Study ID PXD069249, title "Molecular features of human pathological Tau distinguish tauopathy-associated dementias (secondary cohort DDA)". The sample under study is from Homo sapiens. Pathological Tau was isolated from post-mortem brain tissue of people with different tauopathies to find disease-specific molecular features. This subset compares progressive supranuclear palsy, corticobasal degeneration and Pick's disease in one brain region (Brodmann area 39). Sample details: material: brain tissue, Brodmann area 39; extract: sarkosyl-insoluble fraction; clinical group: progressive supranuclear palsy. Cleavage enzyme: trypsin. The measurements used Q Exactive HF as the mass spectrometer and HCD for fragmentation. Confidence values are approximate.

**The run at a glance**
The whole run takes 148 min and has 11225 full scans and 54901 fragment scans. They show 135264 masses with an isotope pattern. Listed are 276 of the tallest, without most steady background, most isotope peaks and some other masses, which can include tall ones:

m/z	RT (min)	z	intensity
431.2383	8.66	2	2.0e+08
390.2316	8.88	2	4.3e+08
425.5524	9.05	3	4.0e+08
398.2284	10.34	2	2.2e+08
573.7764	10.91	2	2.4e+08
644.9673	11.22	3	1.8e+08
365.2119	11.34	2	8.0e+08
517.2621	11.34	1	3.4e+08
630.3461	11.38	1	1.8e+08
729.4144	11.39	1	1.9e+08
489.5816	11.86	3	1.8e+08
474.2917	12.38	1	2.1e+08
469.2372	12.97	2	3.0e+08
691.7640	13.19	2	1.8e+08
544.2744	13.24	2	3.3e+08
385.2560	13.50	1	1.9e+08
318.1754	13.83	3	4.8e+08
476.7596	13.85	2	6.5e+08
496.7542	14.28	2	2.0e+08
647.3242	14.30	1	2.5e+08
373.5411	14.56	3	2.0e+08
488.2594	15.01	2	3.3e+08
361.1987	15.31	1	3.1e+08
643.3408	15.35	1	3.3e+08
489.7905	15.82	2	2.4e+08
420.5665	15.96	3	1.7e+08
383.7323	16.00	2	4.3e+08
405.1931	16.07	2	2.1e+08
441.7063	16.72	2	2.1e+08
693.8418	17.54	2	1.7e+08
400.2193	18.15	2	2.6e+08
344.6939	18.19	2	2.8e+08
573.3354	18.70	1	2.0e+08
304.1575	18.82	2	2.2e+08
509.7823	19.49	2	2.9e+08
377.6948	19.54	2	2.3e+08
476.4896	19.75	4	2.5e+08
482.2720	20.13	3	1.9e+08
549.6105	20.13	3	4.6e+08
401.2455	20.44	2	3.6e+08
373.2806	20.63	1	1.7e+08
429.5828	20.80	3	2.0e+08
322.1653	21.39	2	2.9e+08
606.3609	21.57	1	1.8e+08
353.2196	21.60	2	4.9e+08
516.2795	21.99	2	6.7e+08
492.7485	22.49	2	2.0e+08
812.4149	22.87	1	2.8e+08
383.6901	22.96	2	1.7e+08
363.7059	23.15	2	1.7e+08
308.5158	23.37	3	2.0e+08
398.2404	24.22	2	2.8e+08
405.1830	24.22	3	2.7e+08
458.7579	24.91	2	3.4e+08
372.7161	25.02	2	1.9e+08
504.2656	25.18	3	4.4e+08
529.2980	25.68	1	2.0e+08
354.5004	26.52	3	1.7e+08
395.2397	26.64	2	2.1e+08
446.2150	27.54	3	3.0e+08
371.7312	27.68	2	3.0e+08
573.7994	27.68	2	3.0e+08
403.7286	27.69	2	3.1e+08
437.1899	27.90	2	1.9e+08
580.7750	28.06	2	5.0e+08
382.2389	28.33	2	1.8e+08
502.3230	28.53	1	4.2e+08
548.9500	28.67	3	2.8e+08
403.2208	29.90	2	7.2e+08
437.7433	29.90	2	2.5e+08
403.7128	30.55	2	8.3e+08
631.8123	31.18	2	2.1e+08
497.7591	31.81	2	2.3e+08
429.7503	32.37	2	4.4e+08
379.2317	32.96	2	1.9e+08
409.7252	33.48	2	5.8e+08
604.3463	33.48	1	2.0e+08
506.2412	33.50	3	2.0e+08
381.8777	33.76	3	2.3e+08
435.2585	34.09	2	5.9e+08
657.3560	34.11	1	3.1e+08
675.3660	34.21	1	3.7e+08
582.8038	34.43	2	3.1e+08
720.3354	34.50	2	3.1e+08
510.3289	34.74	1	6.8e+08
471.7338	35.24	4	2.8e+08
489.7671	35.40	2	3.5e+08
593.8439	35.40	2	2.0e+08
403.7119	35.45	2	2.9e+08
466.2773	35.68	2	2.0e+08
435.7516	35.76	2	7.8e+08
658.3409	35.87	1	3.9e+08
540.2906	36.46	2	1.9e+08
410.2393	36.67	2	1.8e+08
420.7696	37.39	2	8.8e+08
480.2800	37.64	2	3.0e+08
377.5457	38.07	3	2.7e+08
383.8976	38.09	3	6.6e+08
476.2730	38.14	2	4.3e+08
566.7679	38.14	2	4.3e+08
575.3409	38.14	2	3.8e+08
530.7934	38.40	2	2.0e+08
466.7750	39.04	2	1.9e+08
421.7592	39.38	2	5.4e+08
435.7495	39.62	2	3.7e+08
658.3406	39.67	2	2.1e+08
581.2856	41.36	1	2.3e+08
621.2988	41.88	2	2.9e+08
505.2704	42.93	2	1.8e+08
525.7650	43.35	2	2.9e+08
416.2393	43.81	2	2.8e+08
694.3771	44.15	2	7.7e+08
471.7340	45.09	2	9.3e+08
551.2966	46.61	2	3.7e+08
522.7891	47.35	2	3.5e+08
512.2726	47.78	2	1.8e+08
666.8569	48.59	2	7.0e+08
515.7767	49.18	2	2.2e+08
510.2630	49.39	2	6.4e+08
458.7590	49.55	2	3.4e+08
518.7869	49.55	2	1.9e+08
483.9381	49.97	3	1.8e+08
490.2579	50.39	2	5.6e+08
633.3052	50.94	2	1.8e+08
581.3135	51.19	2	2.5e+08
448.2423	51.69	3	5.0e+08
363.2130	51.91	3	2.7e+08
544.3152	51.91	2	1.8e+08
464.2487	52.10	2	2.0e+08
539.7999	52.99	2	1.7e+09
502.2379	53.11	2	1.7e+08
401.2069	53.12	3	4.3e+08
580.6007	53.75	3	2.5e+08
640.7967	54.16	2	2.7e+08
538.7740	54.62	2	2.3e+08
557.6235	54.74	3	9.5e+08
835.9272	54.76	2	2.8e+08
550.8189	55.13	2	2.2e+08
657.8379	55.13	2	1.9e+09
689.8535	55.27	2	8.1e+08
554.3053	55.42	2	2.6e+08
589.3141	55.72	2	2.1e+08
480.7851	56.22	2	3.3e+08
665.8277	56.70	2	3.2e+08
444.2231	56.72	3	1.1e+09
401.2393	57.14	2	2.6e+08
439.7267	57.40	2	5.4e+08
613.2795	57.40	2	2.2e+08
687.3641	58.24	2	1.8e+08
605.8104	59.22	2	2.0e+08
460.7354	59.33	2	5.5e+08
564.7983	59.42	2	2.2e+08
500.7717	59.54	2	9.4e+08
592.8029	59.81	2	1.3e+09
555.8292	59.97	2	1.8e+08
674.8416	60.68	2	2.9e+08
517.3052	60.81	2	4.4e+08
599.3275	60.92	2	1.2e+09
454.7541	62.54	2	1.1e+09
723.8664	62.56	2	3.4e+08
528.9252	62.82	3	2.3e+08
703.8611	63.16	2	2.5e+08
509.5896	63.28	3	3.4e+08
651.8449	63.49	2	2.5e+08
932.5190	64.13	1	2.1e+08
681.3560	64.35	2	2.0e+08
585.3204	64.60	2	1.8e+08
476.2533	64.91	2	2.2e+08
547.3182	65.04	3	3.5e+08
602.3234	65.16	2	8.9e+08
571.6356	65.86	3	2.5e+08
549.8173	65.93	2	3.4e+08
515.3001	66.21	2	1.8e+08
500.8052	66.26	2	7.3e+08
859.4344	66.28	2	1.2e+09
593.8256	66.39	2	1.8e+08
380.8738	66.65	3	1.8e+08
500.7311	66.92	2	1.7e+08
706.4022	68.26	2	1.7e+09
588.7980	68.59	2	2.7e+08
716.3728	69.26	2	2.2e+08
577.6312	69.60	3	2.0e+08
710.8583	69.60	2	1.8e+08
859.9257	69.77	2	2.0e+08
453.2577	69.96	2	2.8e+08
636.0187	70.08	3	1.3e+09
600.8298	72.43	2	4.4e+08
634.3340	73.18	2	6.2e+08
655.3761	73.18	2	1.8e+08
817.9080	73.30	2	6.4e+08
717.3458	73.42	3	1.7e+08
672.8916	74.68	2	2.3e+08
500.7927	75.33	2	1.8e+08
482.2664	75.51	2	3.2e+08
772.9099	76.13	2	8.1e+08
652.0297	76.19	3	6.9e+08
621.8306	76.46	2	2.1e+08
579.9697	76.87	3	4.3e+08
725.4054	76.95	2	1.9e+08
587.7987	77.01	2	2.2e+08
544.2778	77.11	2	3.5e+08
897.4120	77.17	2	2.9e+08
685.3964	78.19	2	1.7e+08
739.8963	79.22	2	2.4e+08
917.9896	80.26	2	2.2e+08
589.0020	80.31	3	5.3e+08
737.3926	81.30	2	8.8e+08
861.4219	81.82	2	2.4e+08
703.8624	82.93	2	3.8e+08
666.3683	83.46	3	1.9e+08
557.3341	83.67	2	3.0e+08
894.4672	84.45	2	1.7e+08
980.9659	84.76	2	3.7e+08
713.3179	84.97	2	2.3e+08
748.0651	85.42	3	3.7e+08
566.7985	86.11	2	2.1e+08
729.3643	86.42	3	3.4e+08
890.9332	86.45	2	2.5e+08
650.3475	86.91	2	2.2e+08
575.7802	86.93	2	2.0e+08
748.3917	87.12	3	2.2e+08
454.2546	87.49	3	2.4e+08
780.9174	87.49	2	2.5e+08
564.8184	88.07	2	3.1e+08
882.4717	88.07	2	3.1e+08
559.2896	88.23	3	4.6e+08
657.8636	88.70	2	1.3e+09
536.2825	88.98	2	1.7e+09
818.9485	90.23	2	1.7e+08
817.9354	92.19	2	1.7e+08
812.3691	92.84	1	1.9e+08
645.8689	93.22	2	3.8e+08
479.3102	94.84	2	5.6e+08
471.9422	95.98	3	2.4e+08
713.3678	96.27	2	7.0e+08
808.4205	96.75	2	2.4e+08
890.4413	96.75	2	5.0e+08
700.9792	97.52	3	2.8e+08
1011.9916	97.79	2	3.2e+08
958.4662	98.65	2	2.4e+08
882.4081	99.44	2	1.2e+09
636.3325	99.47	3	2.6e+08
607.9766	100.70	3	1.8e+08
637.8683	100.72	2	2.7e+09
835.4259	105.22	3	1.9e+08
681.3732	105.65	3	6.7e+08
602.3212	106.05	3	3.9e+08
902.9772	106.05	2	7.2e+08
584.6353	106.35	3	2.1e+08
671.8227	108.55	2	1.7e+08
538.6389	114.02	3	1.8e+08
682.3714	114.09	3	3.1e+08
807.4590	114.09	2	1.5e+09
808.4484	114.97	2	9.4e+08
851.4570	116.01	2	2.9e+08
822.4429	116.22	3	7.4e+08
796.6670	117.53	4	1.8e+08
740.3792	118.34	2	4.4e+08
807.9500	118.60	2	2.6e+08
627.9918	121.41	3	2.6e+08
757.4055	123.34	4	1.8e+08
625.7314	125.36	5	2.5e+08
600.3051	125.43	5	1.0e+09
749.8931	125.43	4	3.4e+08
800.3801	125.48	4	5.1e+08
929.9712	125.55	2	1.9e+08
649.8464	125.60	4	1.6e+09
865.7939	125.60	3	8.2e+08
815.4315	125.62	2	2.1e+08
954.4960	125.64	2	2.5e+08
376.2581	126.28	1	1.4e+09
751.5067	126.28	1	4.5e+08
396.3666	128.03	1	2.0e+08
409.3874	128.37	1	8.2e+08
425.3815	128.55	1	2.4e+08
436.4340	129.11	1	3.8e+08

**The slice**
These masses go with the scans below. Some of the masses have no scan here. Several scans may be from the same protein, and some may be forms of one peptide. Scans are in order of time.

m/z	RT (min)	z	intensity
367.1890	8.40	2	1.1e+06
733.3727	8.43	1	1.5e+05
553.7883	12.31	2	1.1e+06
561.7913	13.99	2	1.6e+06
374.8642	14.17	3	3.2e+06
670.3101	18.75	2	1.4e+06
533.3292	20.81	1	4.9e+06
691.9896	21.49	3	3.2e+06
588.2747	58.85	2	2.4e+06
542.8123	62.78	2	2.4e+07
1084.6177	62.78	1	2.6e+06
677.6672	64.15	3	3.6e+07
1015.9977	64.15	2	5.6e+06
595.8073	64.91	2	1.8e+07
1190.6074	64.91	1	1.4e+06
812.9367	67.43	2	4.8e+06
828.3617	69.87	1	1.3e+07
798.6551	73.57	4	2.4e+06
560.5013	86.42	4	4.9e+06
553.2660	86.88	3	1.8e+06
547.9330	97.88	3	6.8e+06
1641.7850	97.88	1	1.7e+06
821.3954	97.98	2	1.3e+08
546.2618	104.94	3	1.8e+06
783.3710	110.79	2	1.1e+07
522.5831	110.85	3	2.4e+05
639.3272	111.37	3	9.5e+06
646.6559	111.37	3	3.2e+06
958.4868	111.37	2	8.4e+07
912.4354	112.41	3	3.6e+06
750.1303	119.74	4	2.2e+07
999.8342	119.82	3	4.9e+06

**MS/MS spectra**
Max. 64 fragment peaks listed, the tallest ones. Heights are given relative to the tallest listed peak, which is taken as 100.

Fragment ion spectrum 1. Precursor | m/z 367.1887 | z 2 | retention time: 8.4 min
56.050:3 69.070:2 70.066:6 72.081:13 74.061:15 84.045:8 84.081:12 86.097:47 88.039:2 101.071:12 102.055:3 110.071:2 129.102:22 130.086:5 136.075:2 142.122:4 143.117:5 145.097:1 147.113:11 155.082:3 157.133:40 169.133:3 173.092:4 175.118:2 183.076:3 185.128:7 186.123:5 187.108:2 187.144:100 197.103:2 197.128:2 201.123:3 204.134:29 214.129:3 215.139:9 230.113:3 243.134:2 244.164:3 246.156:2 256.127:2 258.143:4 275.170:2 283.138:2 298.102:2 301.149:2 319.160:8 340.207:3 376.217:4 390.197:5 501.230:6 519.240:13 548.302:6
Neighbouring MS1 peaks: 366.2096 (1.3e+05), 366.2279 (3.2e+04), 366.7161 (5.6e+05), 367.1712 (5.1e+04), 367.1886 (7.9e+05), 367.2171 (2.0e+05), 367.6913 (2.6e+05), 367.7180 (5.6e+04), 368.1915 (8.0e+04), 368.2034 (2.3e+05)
Annotation:
mz,ion
147.11,y1+
204.13,y2+
319.16,y3+
390.20,y4+
519.24,y5+
215.14,b2+
129.10,y1-H2O+
130.09,y1-NH3+
186.12,y2-H2O+
187.11,y2-NH3+
301.15,y3-H2O+
501.23,y5-H2O+
197.13,b2-H2O+
74.06,a1+
187.14,a2+
243.13,internal IE
84.05,imm(E-H2O)
84.08,imm(K-NH3)
86.10,imm(L/I)
102.06,imm(E)
Candidates: {"TIEAN[+0.9840]GK": 0.99}
Source protein: Dihydropyrimidinase-related protein 3 (DPYSL3, Q14195)

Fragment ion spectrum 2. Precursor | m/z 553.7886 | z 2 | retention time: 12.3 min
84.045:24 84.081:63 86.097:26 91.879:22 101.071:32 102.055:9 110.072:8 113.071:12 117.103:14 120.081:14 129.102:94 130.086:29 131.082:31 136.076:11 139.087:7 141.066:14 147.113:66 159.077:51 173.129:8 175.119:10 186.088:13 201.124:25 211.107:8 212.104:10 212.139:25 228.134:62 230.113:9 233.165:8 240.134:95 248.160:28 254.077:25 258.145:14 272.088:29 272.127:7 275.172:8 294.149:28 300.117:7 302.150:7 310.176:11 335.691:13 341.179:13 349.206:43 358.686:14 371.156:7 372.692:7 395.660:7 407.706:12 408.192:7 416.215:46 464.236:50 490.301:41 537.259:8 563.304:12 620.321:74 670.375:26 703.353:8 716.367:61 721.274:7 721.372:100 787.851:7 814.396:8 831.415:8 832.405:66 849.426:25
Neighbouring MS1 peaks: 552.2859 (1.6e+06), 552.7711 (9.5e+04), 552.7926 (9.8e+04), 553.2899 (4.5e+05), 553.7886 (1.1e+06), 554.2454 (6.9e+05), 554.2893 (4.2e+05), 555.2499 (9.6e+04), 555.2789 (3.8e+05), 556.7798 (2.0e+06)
Annotation:
mz,ion
147.11,y1+
248.16,y2+
349.21,y3+
464.24,y4+
563.30,y5+
620.32,y6+
721.37,y7+
849.43,y8+
159.08,b2+
258.15,b3+
129.10,y1-H2O+
130.09,y1-NH3+
302.15,y6-NH3++
703.35,y7-H2O+
831.42,y8-H2O+
832.41,y8-NH3+
416.22,y8-H2O++
141.07,b2-H2O+
240.13,b3-H2O+
131.08,a2+
173.13,internal TV-CO
201.12,internal TV
212.10,internal QT-H2O
228.13,internal VQ
230.11,internal QT
84.05,imm(Q-NH3)
84.08,imm(K-NH3)
101.07,imm(Q)
Candidates: {"GTVQTGVDTTK": 0.99}
Source protein: Perilipin-4 (PLIN4, Q96Q06)

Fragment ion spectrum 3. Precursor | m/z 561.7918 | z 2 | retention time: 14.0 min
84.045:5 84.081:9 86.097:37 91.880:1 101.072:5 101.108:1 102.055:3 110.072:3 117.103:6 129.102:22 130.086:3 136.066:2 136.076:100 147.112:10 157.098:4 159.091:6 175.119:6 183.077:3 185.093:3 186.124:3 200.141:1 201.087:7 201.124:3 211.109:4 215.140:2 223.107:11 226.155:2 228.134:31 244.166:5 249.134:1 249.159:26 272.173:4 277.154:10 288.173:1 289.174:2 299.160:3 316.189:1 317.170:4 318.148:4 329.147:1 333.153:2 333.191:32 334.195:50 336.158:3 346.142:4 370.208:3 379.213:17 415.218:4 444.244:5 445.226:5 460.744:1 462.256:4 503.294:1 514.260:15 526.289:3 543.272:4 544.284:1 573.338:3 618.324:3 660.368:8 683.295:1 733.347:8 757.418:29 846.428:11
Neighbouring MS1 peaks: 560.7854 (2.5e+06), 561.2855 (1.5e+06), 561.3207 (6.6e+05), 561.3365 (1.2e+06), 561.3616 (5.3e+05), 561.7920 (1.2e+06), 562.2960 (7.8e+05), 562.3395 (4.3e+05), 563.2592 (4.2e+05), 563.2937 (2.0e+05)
Annotation:
mz,ion
147.11,y1+
503.29,y4+
618.32,y5+
733.35,y6+
846.43,y7+
277.15,b2+
129.10,y1-H2O+
130.09,y1-NH3+
249.16,a2+
84.08,imm(K-NH3)
86.10,imm(L/I)
101.11,imm(K)
136.08,imm(Y)
Candidates: {"IYIDDNNKK": 0.99}
Source protein: Phosphatidylinositol 5-phosphate 4-kinase type-2 alpha (PIP4K2A, P48426)

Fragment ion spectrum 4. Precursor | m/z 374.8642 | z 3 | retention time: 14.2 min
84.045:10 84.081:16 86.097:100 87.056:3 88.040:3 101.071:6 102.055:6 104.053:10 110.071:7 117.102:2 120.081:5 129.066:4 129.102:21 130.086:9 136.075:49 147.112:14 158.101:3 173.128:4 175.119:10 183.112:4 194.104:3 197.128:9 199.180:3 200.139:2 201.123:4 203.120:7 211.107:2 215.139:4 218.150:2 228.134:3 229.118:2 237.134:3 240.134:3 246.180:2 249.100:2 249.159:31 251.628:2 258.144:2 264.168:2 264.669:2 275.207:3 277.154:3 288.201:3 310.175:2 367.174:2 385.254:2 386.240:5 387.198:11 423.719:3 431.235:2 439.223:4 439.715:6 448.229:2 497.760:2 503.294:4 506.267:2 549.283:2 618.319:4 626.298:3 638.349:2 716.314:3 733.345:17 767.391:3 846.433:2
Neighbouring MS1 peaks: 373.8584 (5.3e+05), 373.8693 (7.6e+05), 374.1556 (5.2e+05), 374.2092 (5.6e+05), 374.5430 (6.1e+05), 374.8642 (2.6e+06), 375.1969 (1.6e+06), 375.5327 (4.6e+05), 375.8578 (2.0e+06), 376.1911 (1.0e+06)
The same neutral mass as scan 3, at another charge and at about the same time. The peaks in common include scan 3's b2+, y1+, y4+, y5+, y6+ and y7+.
Annotation:
mz,ion
147.11,y1+
275.21,y2+
503.29,y4+
618.32,y5+
733.35,y6+
367.17,y6++
846.43,y7+
423.72,y7++
277.15,b2+
129.10,y1-H2O+
130.09,y1-NH3+
249.16,a2+
201.12,internal ID-CO
229.12,internal ID
84.08,imm(K-NH3)
86.10,imm(L/I)
87.06,imm(N)
88.04,imm(D)
136.08,imm(Y)
Candidates: {"IYIDDNNKK": 0.99}
Source protein: Phosphatidylinositol 5-phosphate 4-kinase type-2 alpha (PIP4K2A, P48426)

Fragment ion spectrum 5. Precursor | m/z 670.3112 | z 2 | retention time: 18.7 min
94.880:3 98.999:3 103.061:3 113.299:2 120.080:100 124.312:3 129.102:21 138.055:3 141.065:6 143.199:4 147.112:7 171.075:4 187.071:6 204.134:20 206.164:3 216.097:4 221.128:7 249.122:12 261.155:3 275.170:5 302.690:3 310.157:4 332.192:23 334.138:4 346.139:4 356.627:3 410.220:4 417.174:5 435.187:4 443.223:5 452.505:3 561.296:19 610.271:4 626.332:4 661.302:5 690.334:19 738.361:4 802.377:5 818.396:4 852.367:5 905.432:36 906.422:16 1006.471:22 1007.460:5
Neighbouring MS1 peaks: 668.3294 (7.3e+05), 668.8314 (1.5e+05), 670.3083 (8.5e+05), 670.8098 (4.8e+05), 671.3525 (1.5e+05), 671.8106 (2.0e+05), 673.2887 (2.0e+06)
Annotation:
mz,ion
147.11,y1+
204.13,y2+
275.17,y3+
332.19,y4+
561.30,y6+
690.33,y7+
818.40,y8+
905.43,y9+
1006.47,y10+
187.07,b2+
334.14,b3+
435.19,b4+
129.10,y1-H2O+
443.22,y5-NH3+
417.17,b4-H2O+
661.30,precursor-H2O++
216.10,internal SQ
221.13,internal FT-CO
249.12,internal FT
120.08,imm(F)
Candidates: {"AN[+0.9840]FTSQETQGAGK": 0.98}
Source protein: Breast carcinoma-amplified sequence 1 (BCAS1, O75363)

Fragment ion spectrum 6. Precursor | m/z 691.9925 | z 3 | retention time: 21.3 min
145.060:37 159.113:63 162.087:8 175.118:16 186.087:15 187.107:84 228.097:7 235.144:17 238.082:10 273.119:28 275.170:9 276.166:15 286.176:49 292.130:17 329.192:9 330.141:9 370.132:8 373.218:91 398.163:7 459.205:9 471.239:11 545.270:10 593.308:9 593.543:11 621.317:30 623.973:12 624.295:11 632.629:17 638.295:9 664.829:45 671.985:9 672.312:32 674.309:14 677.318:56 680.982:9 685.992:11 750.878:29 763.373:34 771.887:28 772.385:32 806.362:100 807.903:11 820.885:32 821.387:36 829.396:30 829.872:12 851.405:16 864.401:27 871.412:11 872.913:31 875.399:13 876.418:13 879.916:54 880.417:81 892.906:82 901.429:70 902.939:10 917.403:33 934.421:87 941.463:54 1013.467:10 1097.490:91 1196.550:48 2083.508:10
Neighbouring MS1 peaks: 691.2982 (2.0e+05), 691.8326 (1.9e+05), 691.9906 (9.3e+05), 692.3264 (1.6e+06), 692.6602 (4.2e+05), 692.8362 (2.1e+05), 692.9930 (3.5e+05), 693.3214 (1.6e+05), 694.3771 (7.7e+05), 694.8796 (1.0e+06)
Annotation:
mz,ion
175.12,y1+
373.22,y3+
545.27,y5+
674.31,y6+
941.46,y9+
471.24,y9++
621.32,y12++
664.83,y13++
771.89,y15++
829.40,y16++
872.91,y17++
901.43,y18++
145.06,b2+
273.12,b3+
330.14,b4+
763.37,y15-NH3++
820.89,y16-NH3++
864.40,y17-NH3++
685.99,precursor-H2O+++
772.39,y15++ 13C
821.39,y16-NH3++ 13C
Candidates: {"SGQGSDR[+0.9840]GSGSRPGIEGDTPR": 0.90}
Source protein: Isoform LCRMP-4 of Dihydropyrimidinase-related protein 3 (DPYSL3, Q14195-2)

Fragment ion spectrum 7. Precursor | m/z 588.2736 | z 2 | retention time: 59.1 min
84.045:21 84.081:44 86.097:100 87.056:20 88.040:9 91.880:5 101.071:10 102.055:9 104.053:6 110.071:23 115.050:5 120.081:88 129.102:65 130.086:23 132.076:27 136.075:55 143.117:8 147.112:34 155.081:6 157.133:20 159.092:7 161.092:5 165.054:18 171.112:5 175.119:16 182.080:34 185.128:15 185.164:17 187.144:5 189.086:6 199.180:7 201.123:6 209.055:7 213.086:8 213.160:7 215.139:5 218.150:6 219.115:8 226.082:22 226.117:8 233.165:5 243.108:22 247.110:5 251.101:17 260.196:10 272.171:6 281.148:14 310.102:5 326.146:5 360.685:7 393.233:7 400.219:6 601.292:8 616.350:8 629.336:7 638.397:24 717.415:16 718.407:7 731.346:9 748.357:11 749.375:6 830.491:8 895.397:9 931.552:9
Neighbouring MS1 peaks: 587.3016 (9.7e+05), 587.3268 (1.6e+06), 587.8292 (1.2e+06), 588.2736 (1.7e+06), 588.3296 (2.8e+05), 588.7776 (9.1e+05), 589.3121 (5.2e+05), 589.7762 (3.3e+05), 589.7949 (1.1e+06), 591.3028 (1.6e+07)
Annotation:
mz,ion
182.08,y1+
281.15,y2+
400.22,b4+
601.29,b6+
748.36,b7+
895.40,b8+
226.12,b2-H2O+
88.04,a1+
84.08,imm(K-NH3)
87.06,imm(N)
104.05,imm(M)
120.08,imm(F)
136.08,imm(Y)
Candidates: {"DKGVNSFM[+15.9949]VY": 0.80}
Source protein: Dihydropyrimidinase-related protein 3 (DPYSL3, Q14195), if the peptide is right

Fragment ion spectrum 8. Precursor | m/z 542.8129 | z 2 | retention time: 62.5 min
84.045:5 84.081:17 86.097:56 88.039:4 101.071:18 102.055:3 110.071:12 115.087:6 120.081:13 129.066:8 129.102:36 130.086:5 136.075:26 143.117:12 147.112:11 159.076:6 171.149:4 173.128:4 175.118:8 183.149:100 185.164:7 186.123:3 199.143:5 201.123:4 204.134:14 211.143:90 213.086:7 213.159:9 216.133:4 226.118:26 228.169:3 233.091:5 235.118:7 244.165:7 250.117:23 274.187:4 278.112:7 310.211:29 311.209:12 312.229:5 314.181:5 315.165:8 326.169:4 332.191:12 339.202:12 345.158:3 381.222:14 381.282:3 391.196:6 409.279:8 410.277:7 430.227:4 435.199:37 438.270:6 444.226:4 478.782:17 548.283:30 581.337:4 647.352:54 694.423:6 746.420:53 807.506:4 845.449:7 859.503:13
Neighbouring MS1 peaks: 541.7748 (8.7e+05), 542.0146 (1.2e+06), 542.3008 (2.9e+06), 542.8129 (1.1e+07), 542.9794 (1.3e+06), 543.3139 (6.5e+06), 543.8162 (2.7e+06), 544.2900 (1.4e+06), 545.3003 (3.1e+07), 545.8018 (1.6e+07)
Annotation:
mz,ion
147.11,y1+
204.13,y2+
332.19,y3+
435.20,y4+
548.28,y5+
647.35,y6+
746.42,y7+
859.50,y8+
478.78,y9++
129.07,b2+
226.12,b3+
339.20,b4+
438.27,b5+
129.10,y1-H2O+
130.09,y1-NH3+
186.12,y2-H2O+
314.18,y3-H2O+
315.17,y3-NH3+
101.07,a2+
311.21,a4+
410.28,a5+
171.15,internal VV-CO
183.15,internal PL-CO
185.16,internal LV-CO
199.14,internal VV
211.14,internal PL
213.16,internal LV
310.21,internal PLV
312.23,internal LVV
345.16,internal ICQ
409.28,internal PLVV
444.23,internal VICQ
84.05,imm(Q-NH3)
84.08,imm(K-NH3)
86.10,imm(L/I)
Candidates: {"GAPLVVICQGK": 0.99}
Source protein: Dihydropyrimidinase-related protein 3 (DPYSL3, Q14195)

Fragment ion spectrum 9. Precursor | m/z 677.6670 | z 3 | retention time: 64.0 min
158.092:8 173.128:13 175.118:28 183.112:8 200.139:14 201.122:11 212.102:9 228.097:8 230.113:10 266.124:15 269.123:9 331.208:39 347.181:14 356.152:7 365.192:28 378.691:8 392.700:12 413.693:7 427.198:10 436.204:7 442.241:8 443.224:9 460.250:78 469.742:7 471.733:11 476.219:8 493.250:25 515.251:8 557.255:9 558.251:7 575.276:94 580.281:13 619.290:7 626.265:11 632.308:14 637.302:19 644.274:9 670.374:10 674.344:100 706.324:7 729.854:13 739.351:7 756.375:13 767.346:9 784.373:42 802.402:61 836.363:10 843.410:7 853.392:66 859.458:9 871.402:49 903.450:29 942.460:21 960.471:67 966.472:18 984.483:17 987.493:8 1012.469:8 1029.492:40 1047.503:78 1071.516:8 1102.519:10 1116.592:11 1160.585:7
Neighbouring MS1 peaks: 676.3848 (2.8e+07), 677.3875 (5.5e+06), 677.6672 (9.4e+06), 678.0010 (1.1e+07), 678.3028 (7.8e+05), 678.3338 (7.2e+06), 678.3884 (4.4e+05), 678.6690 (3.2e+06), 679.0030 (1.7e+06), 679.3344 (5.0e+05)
Annotation:
mz,ion
175.12,y1+
331.21,y3+
460.25,y4+
575.28,y5+
674.34,y6+
802.40,y7+
903.45,y8+
960.47,y9+
1047.50,y10+
1160.59,y11+
365.19,b3+
493.25,b4+
580.28,b5+
637.30,b6+
784.37,b7+
871.40,b8+
436.20,b8++
984.48,b9+
1071.52,b10+
158.09,y1-NH3+
442.24,y4-H2O+
443.22,y4-NH3+
558.25,y5-NH3+
392.70,y7-H2O++
942.46,y9-H2O+
471.73,y9-H2O++
1029.49,y10-H2O+
515.25,y10-H2O++
347.18,b3-H2O+
476.22,b4-NH3+
619.29,b6-H2O+
767.35,b7-NH3+
853.39,b8-H2O+
427.20,b8-H2O++
966.47,b9-H2O+
200.14,a2+
756.38,a7+
843.41,a8+
173.13,internal SL-CO
183.11,internal SL-H2O
201.12,internal SL
212.10,internal TQ-H2O
230.11,internal TQ
266.12,internal HQ
Candidates: {"NLHQSGFSLSGTQVDEGVR": 0.99}
Source protein: Dihydropyrimidinase-related protein 3 (DPYSL3, Q14195)

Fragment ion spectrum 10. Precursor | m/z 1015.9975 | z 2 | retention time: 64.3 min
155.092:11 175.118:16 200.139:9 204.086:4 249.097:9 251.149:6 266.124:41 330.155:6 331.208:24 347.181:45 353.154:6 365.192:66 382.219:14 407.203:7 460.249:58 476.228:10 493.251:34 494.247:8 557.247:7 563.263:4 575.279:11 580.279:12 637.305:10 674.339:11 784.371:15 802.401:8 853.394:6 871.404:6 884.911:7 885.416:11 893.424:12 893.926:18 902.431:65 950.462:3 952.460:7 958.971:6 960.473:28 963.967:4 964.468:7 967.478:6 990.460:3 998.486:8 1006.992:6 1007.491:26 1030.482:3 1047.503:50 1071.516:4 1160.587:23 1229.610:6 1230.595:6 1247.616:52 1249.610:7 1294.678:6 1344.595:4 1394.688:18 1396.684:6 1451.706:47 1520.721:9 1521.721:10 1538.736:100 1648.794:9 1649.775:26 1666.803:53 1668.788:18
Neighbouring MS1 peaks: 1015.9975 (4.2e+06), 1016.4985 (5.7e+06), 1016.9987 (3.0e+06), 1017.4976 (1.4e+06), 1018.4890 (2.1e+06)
Same neutral mass as scan 9, in a different charge state and at about the same time. Shared peaks include scan 9's y3+, y4+, y5+, y6+, y7+, y9+, y10+ and y11+.
Annotation:
mz,ion
175.12,y1+
331.21,y3+
460.25,y4+
575.28,y5+
674.34,y6+
802.40,y7+
960.47,y9+
1047.50,y10+
1160.59,y11+
1247.62,y12+
1394.69,y13+
1451.71,y14+
1538.74,y15+
1666.80,y16+
902.43,y17++
958.97,y18++
365.19,b3+
493.25,b4+
580.28,b5+
637.31,b6+
784.37,b7+
871.40,b8+
1071.52,b10+
1030.48,y10-NH3+
1230.60,y12-NH3+
1520.72,y15-H2O+
1521.72,y15-NH3+
1648.79,y16-H2O+
1649.78,y16-NH3+
893.42,y17-H2O++
893.93,y17-NH3++
950.46,y18-NH3++
347.18,b3-H2O+
476.23,b4-NH3+
853.39,b8-H2O+
200.14,a2+
1006.99,precursor-H2O++
1007.49,precursor-NH3++
251.15,internal LH
266.12,internal HQ
353.15,internal HQS
Candidates: {"NLHQSGFSLSGTQVDEGVR": 0.99}
Source protein: Dihydropyrimidinase-related protein 3 (DPYSL3, Q14195)

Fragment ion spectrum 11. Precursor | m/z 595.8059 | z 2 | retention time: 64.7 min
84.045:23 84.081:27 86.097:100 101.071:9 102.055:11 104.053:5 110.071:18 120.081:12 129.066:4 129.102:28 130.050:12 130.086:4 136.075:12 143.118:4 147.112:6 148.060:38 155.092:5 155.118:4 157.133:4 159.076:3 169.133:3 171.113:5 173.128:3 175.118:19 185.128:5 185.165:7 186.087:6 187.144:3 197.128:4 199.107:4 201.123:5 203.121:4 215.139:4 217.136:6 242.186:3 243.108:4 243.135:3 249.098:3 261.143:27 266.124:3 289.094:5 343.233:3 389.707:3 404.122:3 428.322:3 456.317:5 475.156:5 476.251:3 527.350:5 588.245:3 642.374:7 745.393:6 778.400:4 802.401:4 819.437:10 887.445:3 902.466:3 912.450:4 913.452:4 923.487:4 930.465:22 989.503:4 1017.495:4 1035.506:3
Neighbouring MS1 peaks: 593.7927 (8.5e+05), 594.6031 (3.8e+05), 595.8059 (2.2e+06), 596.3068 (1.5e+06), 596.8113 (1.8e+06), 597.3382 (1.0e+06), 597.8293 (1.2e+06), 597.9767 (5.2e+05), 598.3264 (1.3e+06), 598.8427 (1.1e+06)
Annotation:
mz,ion
148.06,y1+
261.14,y2+
242.19,b2+
343.23,b3+
456.32,b4+
527.35,b5+
642.37,b6+
745.39,b7+
802.40,b8+
930.47,b9+
130.05,y1-H2O+
243.14,y2-H2O+
912.45,b9-H2O+
913.45,b9-NH3+
428.32,a4+
157.13,internal IA-CO
185.13,internal IA
186.09,internal GQ
187.14,internal IT-CO
197.13,internal IT-H2O
215.14,internal IT
289.09,internal CGQ
404.12,internal DCGQ
84.05,imm(E-H2O)
84.08,imm(K-NH3)
86.10,imm(L/I)
101.07,imm(Q)
102.06,imm(E)
Candidates: {"KITIADCGQLE": 0.99}
Source protein: Peptidyl-prolyl cis-trans isomerase A (PPIA, P62937)

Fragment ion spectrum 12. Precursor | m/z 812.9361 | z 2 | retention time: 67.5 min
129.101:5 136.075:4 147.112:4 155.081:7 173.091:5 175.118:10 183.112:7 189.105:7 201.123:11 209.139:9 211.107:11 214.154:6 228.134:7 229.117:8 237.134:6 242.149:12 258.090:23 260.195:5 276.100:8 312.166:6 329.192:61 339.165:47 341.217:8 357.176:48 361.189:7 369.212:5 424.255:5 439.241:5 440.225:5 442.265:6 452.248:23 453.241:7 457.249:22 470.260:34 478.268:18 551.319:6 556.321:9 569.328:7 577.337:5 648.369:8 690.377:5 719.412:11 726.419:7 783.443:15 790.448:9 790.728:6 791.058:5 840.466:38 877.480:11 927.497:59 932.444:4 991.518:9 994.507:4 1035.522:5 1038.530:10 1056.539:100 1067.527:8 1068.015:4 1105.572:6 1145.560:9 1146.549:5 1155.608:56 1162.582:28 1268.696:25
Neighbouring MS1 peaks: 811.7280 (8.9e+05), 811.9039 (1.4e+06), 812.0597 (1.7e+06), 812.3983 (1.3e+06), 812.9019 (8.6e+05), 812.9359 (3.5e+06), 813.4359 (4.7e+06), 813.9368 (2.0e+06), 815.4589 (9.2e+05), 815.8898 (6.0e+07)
Annotation:
mz,ion
175.12,y1+
927.50,y7+
228.13,b2+
991.52,b8+
211.11,b2-NH3+
Candidates: {"QVGWRARHPQHPR": 0.35}
Source protein: Isoform 3 of DENN domain-containing protein 3 (DENND3, A2RUS2-3), if the peptide is right

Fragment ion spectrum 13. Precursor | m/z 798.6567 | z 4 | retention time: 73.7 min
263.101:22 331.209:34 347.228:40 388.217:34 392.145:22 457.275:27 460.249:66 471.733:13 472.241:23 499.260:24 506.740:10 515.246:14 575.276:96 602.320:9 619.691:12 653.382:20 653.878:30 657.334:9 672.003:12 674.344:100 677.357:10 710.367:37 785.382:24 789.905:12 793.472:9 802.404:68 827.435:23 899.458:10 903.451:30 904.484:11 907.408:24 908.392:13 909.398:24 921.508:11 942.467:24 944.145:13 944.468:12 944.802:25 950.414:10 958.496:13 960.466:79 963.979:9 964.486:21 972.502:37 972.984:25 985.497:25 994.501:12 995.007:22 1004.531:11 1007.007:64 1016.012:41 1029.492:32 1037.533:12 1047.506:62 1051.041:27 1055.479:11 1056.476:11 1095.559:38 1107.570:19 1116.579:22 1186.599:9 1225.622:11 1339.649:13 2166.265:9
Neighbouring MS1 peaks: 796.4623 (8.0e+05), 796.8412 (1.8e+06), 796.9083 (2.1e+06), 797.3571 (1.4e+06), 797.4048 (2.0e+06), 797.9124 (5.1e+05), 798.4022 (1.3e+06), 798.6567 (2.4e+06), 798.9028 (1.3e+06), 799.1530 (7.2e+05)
Annotation:
mz,ion
331.21,y3+
460.25,y4+
575.28,y5+
674.34,y6+
802.40,y7+
903.45,y8+
960.47,y9+
1047.51,y10+
499.26,b5+
710.37,b7+
972.50,b18++
1016.01,b19++
785.38,y7-NH3+
942.47,y9-H2O+
471.73,y9-H2O++
1029.49,y10-H2O+
515.25,y10-H2O++
963.98,b18-NH3++
1007.01,b19-H2O++
1107.57,b21-NH3++
1186.60,b23-NH3++
964.49,b18-NH3++ 13C
Candidates: {"GSPTRPNPPVRN[+0.9840]LHQSGFSLSGTQVDEGVR as its M+1 isotope": 0.70, "GSPTRPNPPVRNLHQ[+0.9840]SGFSLSGTQVDEGVR as its M+1 isotope": 0.20}
Source protein: Dihydropyrimidinase-related protein 3 (DPYSL3, Q14195)

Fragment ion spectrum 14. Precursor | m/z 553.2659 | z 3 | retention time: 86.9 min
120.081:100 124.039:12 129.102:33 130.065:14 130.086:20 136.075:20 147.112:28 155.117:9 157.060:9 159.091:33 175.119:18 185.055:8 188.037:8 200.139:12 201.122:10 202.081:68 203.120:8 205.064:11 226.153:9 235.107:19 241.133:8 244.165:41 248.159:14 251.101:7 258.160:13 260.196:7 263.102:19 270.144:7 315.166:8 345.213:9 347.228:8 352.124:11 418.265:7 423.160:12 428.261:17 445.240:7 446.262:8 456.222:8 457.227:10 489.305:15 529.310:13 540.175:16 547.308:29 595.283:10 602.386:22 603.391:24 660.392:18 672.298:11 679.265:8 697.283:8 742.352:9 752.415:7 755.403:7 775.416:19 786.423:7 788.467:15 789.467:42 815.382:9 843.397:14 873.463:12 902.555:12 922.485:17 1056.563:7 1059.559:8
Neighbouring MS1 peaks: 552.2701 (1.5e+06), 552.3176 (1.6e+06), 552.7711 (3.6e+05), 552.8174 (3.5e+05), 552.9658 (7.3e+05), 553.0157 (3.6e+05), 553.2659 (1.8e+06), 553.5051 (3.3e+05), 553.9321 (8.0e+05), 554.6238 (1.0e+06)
Annotation:
mz,ion
147.11,y1+
244.17,y2+
345.21,y3+
446.26,y4+
547.31,y5+
660.39,y6+
775.42,y7+
922.49,y8+
205.06,b2+
540.18,b5+
129.10,y1-H2O+
130.09,y1-NH3+
226.15,y2-H2O+
672.30,b7-CH4SO+
120.08,imm(F)
136.08,imm(Y)
Candidates: {"GM[+15.9949]YDGPVFDLTTTPK": 0.99}
Source protein: Dihydropyrimidinase-related protein 3 (DPYSL3, Q14195)
Probably mixed in: SNIWLAAVTK [z=2] - b2+ 202.08, y2+ 248.16, b3+ 315.17, y3+ 347.23, y4+ 418.27, y5+ 489.31, y6+ 602.39, y7+ 788.47

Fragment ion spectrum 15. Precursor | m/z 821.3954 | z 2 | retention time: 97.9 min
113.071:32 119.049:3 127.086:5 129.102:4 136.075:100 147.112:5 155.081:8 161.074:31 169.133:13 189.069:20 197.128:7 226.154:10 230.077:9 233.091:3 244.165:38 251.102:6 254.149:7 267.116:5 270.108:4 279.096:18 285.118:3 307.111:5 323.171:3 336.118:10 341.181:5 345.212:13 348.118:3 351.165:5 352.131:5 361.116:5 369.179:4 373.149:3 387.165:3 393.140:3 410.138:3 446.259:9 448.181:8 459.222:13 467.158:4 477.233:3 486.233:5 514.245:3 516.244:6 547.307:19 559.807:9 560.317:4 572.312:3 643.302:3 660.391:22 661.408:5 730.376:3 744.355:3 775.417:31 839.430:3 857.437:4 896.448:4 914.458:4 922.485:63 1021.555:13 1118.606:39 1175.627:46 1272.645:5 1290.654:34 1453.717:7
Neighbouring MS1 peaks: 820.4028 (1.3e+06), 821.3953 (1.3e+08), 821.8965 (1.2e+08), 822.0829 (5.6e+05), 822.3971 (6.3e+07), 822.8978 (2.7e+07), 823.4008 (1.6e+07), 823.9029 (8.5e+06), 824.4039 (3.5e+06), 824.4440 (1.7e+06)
Relative to scan 14, the neutral mass is about 16.00 Da lighter. The peaks in common include that scan's y1+, y2+, y3+, y4+, y5+, y6+, y7+ and y8+. Shifted by that mass: scan 14's b2+ to 189.07.
Annotation:
mz,ion
147.11,y1+
244.17,y2+
345.21,y3+
446.26,y4+
547.31,y5+
660.39,y6+
775.42,y7+
922.49,y8+
1021.56,y9+
1118.61,y10+
559.81,y10++
1175.63,y11+
1290.65,y12+
1453.72,y13+
189.07,b2+
352.13,b3+
467.16,b4+
129.10,y1-H2O+
226.15,y2-H2O+
1272.65,y12-H2O+
161.07,a2+
127.09,internal GP-CO
155.08,internal GP
169.13,internal PV-CO
197.13,internal PV
251.10,internal YD-CO
254.15,internal GPV
270.11,internal DGP
279.10,internal YD
336.12,internal YDG
369.18,internal DGPV
410.14,internal MYD
459.22,internal PVFD
477.23,internal FDLT
136.08,imm(Y)
Candidates: {"GMYDGPVFDLTTTPK": 0.99}
Source protein: Dihydropyrimidinase-related protein 3 (DPYSL3, Q14195)

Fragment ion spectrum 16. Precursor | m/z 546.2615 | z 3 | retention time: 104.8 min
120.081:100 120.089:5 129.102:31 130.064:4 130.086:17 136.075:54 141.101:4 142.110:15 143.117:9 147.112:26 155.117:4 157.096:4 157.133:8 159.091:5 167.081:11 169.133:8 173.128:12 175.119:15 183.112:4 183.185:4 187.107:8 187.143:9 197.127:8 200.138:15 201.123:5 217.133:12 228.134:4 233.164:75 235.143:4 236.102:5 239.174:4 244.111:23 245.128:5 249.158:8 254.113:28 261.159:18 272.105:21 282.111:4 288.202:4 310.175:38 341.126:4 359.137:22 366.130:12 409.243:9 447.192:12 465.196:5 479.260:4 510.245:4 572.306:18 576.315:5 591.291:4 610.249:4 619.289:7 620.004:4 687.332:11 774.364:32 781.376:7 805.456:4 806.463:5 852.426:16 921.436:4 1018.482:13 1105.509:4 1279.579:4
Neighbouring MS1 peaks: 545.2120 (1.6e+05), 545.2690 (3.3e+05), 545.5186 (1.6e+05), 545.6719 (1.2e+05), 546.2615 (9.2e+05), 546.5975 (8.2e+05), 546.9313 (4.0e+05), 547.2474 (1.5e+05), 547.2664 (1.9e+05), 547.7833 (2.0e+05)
Annotation:
mz,ion
147.11,y1+
310.18,y2+
409.24,y3+
572.31,y4+
687.33,y5+
774.36,y6+
921.44,y7+
1018.48,y8+
1105.51,y9+
261.16,b2+
619.29,b5+
129.10,y1-H2O+
130.09,y1-NH3+
233.16,a2+
591.29,a5+
217.13,internal PF-CO
244.11,internal PC[+71.0371]-CO
245.13,internal PF
272.11,internal PC[+71.0371]
341.13,internal PC[+71.0371]S-H2O
359.14,internal PC[+71.0371]S
366.13,internal SDY
465.20,internal SDYV
610.25,internal PFSDY
120.08,imm(F)
136.08,imm(Y)
Candidates: {"FIPC[+71.0371]SPFSDYVYK": 0.75}
Source protein: Dihydropyrimidinase-related protein 3 (DPYSL3, Q14195), if the peptide is right

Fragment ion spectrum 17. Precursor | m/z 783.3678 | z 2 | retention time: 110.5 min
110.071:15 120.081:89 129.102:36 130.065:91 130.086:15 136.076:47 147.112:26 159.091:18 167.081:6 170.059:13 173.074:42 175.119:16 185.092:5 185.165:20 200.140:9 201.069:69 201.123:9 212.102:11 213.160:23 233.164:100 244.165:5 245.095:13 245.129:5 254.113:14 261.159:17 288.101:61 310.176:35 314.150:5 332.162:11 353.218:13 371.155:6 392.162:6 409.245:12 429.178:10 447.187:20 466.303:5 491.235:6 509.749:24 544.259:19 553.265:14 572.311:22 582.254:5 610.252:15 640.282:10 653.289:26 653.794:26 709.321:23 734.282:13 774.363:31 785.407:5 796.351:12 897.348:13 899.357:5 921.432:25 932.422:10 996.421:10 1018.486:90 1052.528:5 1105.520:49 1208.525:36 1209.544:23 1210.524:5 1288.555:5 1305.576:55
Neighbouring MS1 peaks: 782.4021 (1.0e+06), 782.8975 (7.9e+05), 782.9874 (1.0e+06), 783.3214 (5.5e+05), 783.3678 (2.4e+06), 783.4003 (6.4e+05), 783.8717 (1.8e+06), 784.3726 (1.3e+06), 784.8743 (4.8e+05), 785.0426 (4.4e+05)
Annotation:
mz,ion
147.11,y1+
310.18,y2+
409.25,y3+
572.31,y4+
774.36,y6+
921.43,y7+
1018.49,y8+
509.75,y8++
1105.52,y9+
553.27,y9++
1208.53,y10+
1305.58,y11+
653.29,y11++
261.16,b2+
129.10,y1-H2O+
130.09,y1-NH3+
544.26,y9-H2O++
1288.56,y11-NH3+
233.16,a2+
167.08,internal SP-H2O
173.07,internal PC-CO
185.09,internal SP
201.07,internal PC
245.13,internal PF
288.10,internal PCS
314.15,internal IPC
332.16,internal SPF
447.19,internal PFSD
610.25,internal PFSDY
709.32,internal PFSDYV
120.08,imm(F)
136.08,imm(Y)
653.79,y11++ 13C
Candidates: {"FIPCSPFSDYVYK": 0.99}
Source protein: Dihydropyrimidinase-related protein 3 (DPYSL3, Q14195)

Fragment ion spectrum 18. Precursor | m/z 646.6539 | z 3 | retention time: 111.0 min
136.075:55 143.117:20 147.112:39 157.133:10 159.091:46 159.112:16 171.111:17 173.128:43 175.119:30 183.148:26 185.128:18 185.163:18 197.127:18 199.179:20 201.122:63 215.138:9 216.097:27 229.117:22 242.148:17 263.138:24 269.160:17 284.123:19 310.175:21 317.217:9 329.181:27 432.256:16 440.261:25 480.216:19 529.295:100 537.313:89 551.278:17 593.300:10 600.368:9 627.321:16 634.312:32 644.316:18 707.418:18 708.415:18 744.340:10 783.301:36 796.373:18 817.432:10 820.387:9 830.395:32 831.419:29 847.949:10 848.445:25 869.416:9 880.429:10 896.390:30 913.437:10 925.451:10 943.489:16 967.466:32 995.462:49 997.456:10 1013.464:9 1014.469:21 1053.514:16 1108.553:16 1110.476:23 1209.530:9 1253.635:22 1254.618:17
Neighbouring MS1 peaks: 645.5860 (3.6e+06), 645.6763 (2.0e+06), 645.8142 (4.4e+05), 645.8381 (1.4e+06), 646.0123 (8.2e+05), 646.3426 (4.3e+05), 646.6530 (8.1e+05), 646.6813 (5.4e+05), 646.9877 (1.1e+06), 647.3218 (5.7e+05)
Annotation:
mz,ion
147.11,y1+
317.22,y3+
159.11,y3++
529.30,y5+
644.32,y6+
830.40,y7+
943.49,y8+
869.42,y16++
201.12,b2+
783.30,b8+
896.39,b9+
995.46,b10+
1108.55,b11+
1253.64,y11-NH3+
627.32,y11-NH3++
173.13,a2+
967.47,a10+
284.12,internal PDA
159.09,imm(W)
Candidates: {"ISVGSDSDLVIWDPDAVK + a sodium ion in place of a proton (+21.982 Da) (site open)": 0.90}
Source protein: Dihydropyrimidinase-related protein 3 (DPYSL3, Q14195)

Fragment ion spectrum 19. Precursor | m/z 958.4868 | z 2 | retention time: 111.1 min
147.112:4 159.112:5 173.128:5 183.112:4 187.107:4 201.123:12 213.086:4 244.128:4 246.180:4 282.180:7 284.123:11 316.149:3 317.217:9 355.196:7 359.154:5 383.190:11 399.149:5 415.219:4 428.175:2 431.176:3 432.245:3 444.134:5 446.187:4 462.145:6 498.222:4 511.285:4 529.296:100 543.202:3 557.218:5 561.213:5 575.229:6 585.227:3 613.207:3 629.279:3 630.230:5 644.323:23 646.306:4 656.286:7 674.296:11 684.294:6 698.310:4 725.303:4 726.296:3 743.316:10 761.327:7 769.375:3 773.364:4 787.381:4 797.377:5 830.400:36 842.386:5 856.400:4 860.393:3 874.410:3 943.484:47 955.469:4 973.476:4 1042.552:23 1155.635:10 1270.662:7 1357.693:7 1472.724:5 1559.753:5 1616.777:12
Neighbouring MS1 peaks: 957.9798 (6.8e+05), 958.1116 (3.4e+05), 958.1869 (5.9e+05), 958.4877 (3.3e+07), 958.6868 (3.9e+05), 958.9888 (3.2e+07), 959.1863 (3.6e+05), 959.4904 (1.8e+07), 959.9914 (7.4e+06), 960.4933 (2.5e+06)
Relative to scan 18, the neutral mass is about 21.98 Da lighter. The peaks in common include that scan's b2+, y1+, y3+, y5+, y6+, y7+ and y8+. Shifted by that mass: scan 18's b8+ to 761.33, b9+ to 874.41, b10+ to 973.48.
Annotation:
mz,ion
147.11,y1+
246.18,y2+
317.22,y3+
432.25,y4+
529.30,y5+
644.32,y6+
830.40,y7+
943.48,y8+
1042.55,y9+
1155.64,y10+
1270.66,y11+
1357.69,y12+
1472.72,y13+
1559.75,y14+
1616.78,y15+
201.12,b2+
646.31,b7+
761.33,b8+
874.41,b9+
973.48,b10+
415.22,y4-NH3+
511.29,y5-H2O+
183.11,b2-H2O+
282.18,b3-H2O+
743.32,b8-H2O+
856.40,b9-H2O+
955.47,b10-H2O+
173.13,a2+
159.11,internal SV-CO
187.11,internal SV
213.09,internal DP
244.13,internal SVG
284.12,internal PDA
316.15,internal SDL
359.15,internal VGSD
383.19,internal PDAV
399.15,internal DPDA
431.18,internal DSDL
Candidates: {"ISVGSDSDLVIWDPDAVK": 0.99}
Source protein: Dihydropyrimidinase-related protein 3 (DPYSL3, Q14195)

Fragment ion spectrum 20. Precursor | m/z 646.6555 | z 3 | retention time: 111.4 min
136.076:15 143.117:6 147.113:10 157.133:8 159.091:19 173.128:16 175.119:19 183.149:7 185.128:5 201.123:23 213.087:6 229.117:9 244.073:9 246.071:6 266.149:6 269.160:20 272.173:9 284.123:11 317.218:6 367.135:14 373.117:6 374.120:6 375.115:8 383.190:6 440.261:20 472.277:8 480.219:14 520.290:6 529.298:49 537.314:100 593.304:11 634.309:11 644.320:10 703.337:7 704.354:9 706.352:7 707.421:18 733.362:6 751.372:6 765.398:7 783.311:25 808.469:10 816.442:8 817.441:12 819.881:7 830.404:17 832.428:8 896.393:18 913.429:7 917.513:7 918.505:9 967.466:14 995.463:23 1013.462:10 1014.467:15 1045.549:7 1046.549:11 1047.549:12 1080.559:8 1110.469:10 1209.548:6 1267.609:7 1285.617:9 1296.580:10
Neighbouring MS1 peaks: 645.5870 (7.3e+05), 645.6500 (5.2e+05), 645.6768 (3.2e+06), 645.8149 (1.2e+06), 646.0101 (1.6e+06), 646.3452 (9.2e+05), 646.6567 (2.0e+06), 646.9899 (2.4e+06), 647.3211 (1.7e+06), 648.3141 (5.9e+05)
Same precursor as scan 18 and at about the same time. A modification may sit on another residue here, which would move the fragments between the two sites. The peaks in common include that scan's b8+, b9+, b10+, y1+, y3+, y5+, y6+ and y7+.
Annotation:
mz,ion
147.11,y1+
317.22,y3+
529.30,y5+
644.32,y6+
830.40,y7+
819.88,y15++
201.12,b2+
783.31,b8+
896.39,b9+
995.46,b10+
173.13,a2+
967.47,a10+
284.12,internal PDA
383.19,internal PDAV
159.09,imm(W)
Candidates: {"ISVGSDSDLVIWDPDAVK and a sodium ion in place of a proton (+21.982 Da), position not fixed by the fragments": 0.90}
Source protein: Dihydropyrimidinase-related protein 3 (DPYSL3, Q14195)

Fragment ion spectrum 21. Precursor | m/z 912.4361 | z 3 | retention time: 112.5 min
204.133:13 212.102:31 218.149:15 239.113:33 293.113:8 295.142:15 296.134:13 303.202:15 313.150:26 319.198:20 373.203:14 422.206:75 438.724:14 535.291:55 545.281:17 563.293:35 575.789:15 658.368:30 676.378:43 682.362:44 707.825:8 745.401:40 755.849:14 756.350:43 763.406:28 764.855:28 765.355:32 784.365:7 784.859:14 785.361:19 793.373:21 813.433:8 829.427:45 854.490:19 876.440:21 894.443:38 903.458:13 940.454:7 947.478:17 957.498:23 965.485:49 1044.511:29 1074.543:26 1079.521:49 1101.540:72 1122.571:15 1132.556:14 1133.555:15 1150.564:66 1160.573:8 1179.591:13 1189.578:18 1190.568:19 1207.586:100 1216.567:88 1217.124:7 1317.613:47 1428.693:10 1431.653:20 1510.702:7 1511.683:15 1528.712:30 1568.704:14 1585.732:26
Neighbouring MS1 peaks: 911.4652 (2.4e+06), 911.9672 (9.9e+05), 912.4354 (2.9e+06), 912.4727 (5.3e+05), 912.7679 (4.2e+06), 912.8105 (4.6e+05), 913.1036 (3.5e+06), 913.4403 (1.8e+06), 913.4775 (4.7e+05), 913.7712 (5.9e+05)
Annotation:
mz,ion
218.15,y2+
319.20,y3+
422.21,y4+
535.29,y5+
682.36,y6+
829.43,y7+
957.50,y8+
1044.51,y9+
1101.54,y10+
1216.57,y11+
1317.61,y12+
1431.65,y13+
1528.71,y14+
764.86,y14++
1585.73,y15+
793.37,y15++
239.11,b2+
296.13,b3+
563.29,b6+
676.38,b7+
763.41,b8+
894.44,b9+
965.49,b10+
1079.52,b11+
1150.56,b12+
575.79,b12++
1207.59,b13+
940.45,y8-NH3+
707.83,y13-NH3++
1510.70,y14-H2O+
1511.68,y14-NH3+
755.85,y14-H2O++
756.35,y14-NH3++
1568.70,y15-NH3+
784.37,y15-H2O++
784.86,y15-NH3++
545.28,b6-H2O+
658.37,b7-H2O+
745.40,b8-H2O+
373.20,b8-H2O++
876.44,b9-H2O+
438.72,b9-H2O++
947.48,b10-H2O+
1132.56,b12-H2O+
1133.56,b12-NH3+
1189.58,b13-H2O+
1190.57,b13-NH3+
1122.57,a12+
1179.59,a13+
212.10,internal PN
295.14,internal FF
313.15,internal PNT
765.36,y14++ 13C
785.36,y15-NH3++ 13C
Candidates: {"HTGPGILSMANAGPNTN[+0.9840]GSQFFICTAK": 0.99}
Source protein: Peptidyl-prolyl cis-trans isomerase A (PPIA, P62937)

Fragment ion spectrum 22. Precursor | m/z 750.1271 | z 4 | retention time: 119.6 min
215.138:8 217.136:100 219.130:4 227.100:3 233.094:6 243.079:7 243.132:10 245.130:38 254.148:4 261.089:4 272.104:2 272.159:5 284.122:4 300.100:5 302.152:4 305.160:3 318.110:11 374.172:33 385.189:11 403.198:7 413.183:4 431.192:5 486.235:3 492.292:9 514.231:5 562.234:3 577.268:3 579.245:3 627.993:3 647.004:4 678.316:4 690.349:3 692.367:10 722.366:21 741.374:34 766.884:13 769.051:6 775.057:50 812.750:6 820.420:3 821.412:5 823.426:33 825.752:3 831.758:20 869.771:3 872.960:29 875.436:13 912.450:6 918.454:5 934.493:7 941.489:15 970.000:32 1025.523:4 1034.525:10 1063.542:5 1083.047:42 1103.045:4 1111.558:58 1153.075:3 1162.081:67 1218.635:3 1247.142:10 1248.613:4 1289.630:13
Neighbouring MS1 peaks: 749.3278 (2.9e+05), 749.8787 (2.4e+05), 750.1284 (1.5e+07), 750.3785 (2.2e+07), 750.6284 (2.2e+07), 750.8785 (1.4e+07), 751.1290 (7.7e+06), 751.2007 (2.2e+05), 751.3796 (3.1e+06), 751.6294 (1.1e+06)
Annotation:
mz,ion
492.29,y4+
692.37,y6+
821.41,y7+
934.49,y8+
1063.54,y9+
1289.63,y11+
766.88,y13++
823.43,y14++
872.96,y15++
941.49,y16++
627.99,y16+++
970.00,y17++
647.00,y17+++
1034.53,y18++
1083.05,y19++
722.37,y19+++
1111.56,y20++
741.37,y20+++
1162.08,y21++
775.06,y21+++
812.75,y22+++
1247.14,y23++
831.76,y23+++
875.44,y24+++
918.45,y25+++
245.13,b2+
374.17,b3+
562.23,b5+
305.16,y2-NH3+
1025.52,y18-H2O++
1103.05,y20-NH3++
1153.08,y21-H2O++
217.14,a2+
215.14,internal IT
227.10,internal PE
233.09,internal EM-CO
243.08,internal EM-H2O
243.13,internal LE
254.15,internal GIT-H2O
261.09,internal EM
272.16,internal GIT
284.12,internal GPE
300.10,internal EMG-H2O
302.15,internal MGI
318.11,internal EMG
403.20,internal MGIT
431.19,internal LEMG
Candidates: {"MLEMGITGPEGHVLSRPEELEAEAVFR": 0.99}
Source protein: Dihydropyrimidinase-related protein 3 (DPYSL3, Q14195)

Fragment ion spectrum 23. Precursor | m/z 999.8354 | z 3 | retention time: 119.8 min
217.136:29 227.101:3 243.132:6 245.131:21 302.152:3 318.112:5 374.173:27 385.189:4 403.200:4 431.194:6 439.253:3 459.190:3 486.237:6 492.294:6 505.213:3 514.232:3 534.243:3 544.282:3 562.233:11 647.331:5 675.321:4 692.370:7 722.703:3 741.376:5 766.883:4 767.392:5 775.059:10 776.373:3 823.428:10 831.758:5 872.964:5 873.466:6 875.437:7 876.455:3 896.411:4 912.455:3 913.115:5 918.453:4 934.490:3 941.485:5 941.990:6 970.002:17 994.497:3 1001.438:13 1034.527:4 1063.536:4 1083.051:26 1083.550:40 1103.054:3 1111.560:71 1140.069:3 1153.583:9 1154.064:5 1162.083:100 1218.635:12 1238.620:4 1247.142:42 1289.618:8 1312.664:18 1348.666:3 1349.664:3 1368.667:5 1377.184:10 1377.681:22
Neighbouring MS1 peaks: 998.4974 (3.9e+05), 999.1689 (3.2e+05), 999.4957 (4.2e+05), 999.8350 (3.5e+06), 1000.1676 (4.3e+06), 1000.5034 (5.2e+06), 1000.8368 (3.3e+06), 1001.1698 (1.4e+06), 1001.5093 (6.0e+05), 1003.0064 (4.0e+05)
Same neutral mass as scan 22, in a different charge state and at about the same time. Shared peaks include scan 22's y17++, y18++, y19++, y20++, y21++, y23++, y24+++ and y25+++.
Annotation:
mz,ion
492.29,y4+
692.37,y6+
934.49,y8+
1063.54,y9+
1289.62,y11+
766.88,y13++
823.43,y14++
872.96,y15++
941.49,y16++
970.00,y17++
1034.53,y18++
1083.05,y19++
1111.56,y20++
1162.08,y21++
1218.64,y22++
1247.14,y23++
1312.66,y24++
875.44,y24+++
1377.18,y25++
918.45,y25+++
245.13,b2+
374.17,b3+
505.21,b4+
562.23,b5+
675.32,b6+
776.37,b7+
1153.58,b21++
1103.05,y20-NH3++
1238.62,y23-NH3++
1368.67,y25-NH3++
217.14,a2+
534.24,a5+
227.10,internal PE
243.13,internal LE
302.15,internal MGI
318.11,internal EMG
403.20,internal MGIT
431.19,internal LEMG
873.47,y15++ 13C
941.99,y16++ 13C
1083.55,y19++ 13C
1377.68,y25++ 13C
Candidates: {"MLEMGITGPEGHVLSRPEELEAEAVFR": 0.99}
Source protein: Dihydropyrimidinase-related protein 3 (DPYSL3, Q14195)

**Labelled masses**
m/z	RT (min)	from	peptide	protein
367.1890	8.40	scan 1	TIEAN[+0.9840]GK	DPYSL3
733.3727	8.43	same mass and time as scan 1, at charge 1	TIEAN[+0.9840]GK	DPYSL3
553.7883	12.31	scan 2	GTVQTGVDTTK	PLIN4
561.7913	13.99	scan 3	IYIDDNNKK	PIP4K2A
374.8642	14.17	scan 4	IYIDDNNKK	PIP4K2A
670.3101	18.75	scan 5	AN[+0.9840]FTSQETQGAGK	BCAS1
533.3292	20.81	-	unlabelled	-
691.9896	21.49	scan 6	SGQGSDR[+0.9840]GSGSRPGIEGDTPR	DPYSL3
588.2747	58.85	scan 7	DKGVNSFM[+15.9949]VY (uncertain)	DPYSL3, if the peptide is right
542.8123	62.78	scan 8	GAPLVVICQGK	DPYSL3
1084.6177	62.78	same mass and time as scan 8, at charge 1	GAPLVVICQGK	DPYSL3
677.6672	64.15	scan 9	NLHQSGFSLSGTQVDEGVR	DPYSL3
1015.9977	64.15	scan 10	NLHQSGFSLSGTQVDEGVR	DPYSL3
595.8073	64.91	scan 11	KITIADCGQLE	PPIA
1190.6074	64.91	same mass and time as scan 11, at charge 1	KITIADCGQLE	PPIA
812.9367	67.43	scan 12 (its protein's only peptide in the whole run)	QVGWRARHPQHPR (only a guess)	DENND3, if the peptide is right (rests on one peptide)
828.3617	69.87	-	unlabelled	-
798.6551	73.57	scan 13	GSPTRPNPPVRN[+0.9840]LHQSGFSLSGTQVDEGVR as its M+1 isotope (uncertain)	DPYSL3
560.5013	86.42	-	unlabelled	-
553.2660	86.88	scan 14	GM[+15.9949]YDGPVFDLTTTPK	DPYSL3
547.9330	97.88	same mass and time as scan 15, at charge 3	GMYDGPVFDLTTTPK	DPYSL3
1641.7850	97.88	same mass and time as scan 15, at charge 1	GMYDGPVFDLTTTPK	DPYSL3
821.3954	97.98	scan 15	GMYDGPVFDLTTTPK	DPYSL3
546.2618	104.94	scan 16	FIPC[+71.0371]SPFSDYVYK (uncertain)	DPYSL3, if the peptide is right
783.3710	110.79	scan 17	FIPCSPFSDYVYK	DPYSL3
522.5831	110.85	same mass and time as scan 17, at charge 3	FIPCSPFSDYVYK	DPYSL3
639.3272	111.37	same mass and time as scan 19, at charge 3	ISVGSDSDLVIWDPDAVK	DPYSL3
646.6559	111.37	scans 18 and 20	ISVGSDSDLVIWDPDAVK plus a sodium ion in place of a proton (+21.982 Da), site not determined	DPYSL3
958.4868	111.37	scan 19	ISVGSDSDLVIWDPDAVK	DPYSL3
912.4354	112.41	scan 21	HTGPGILSMANAGPNTN[+0.9840]GSQFFICTAK	PPIA
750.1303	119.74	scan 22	MLEMGITGPEGHVLSRPEELEAEAVFR	DPYSL3
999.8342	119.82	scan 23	MLEMGITGPEGHVLSRPEELEAEAVFR	DPYSL3

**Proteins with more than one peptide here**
- Scans 1, 8, 9, 10, 13, 14, 15, 17, 18, 19, 20, 22 and 23: 8 peptides of Dihydropyrimidinase-related protein 3 (DPYSL3, Q14195). These scans cover residues 57-63, 212-238, 401-418, 441-451, 468-480, 497-511 and 521-550 of its 570 residues. Scans 7 and 16 may belong here too.
- Scans 11 and 21: 2 peptides of Peptidyl-prolyl cis-trans isomerase A (PPIA, P62937). These scans cover residues 92-118 and 155-165 of its 165 residues.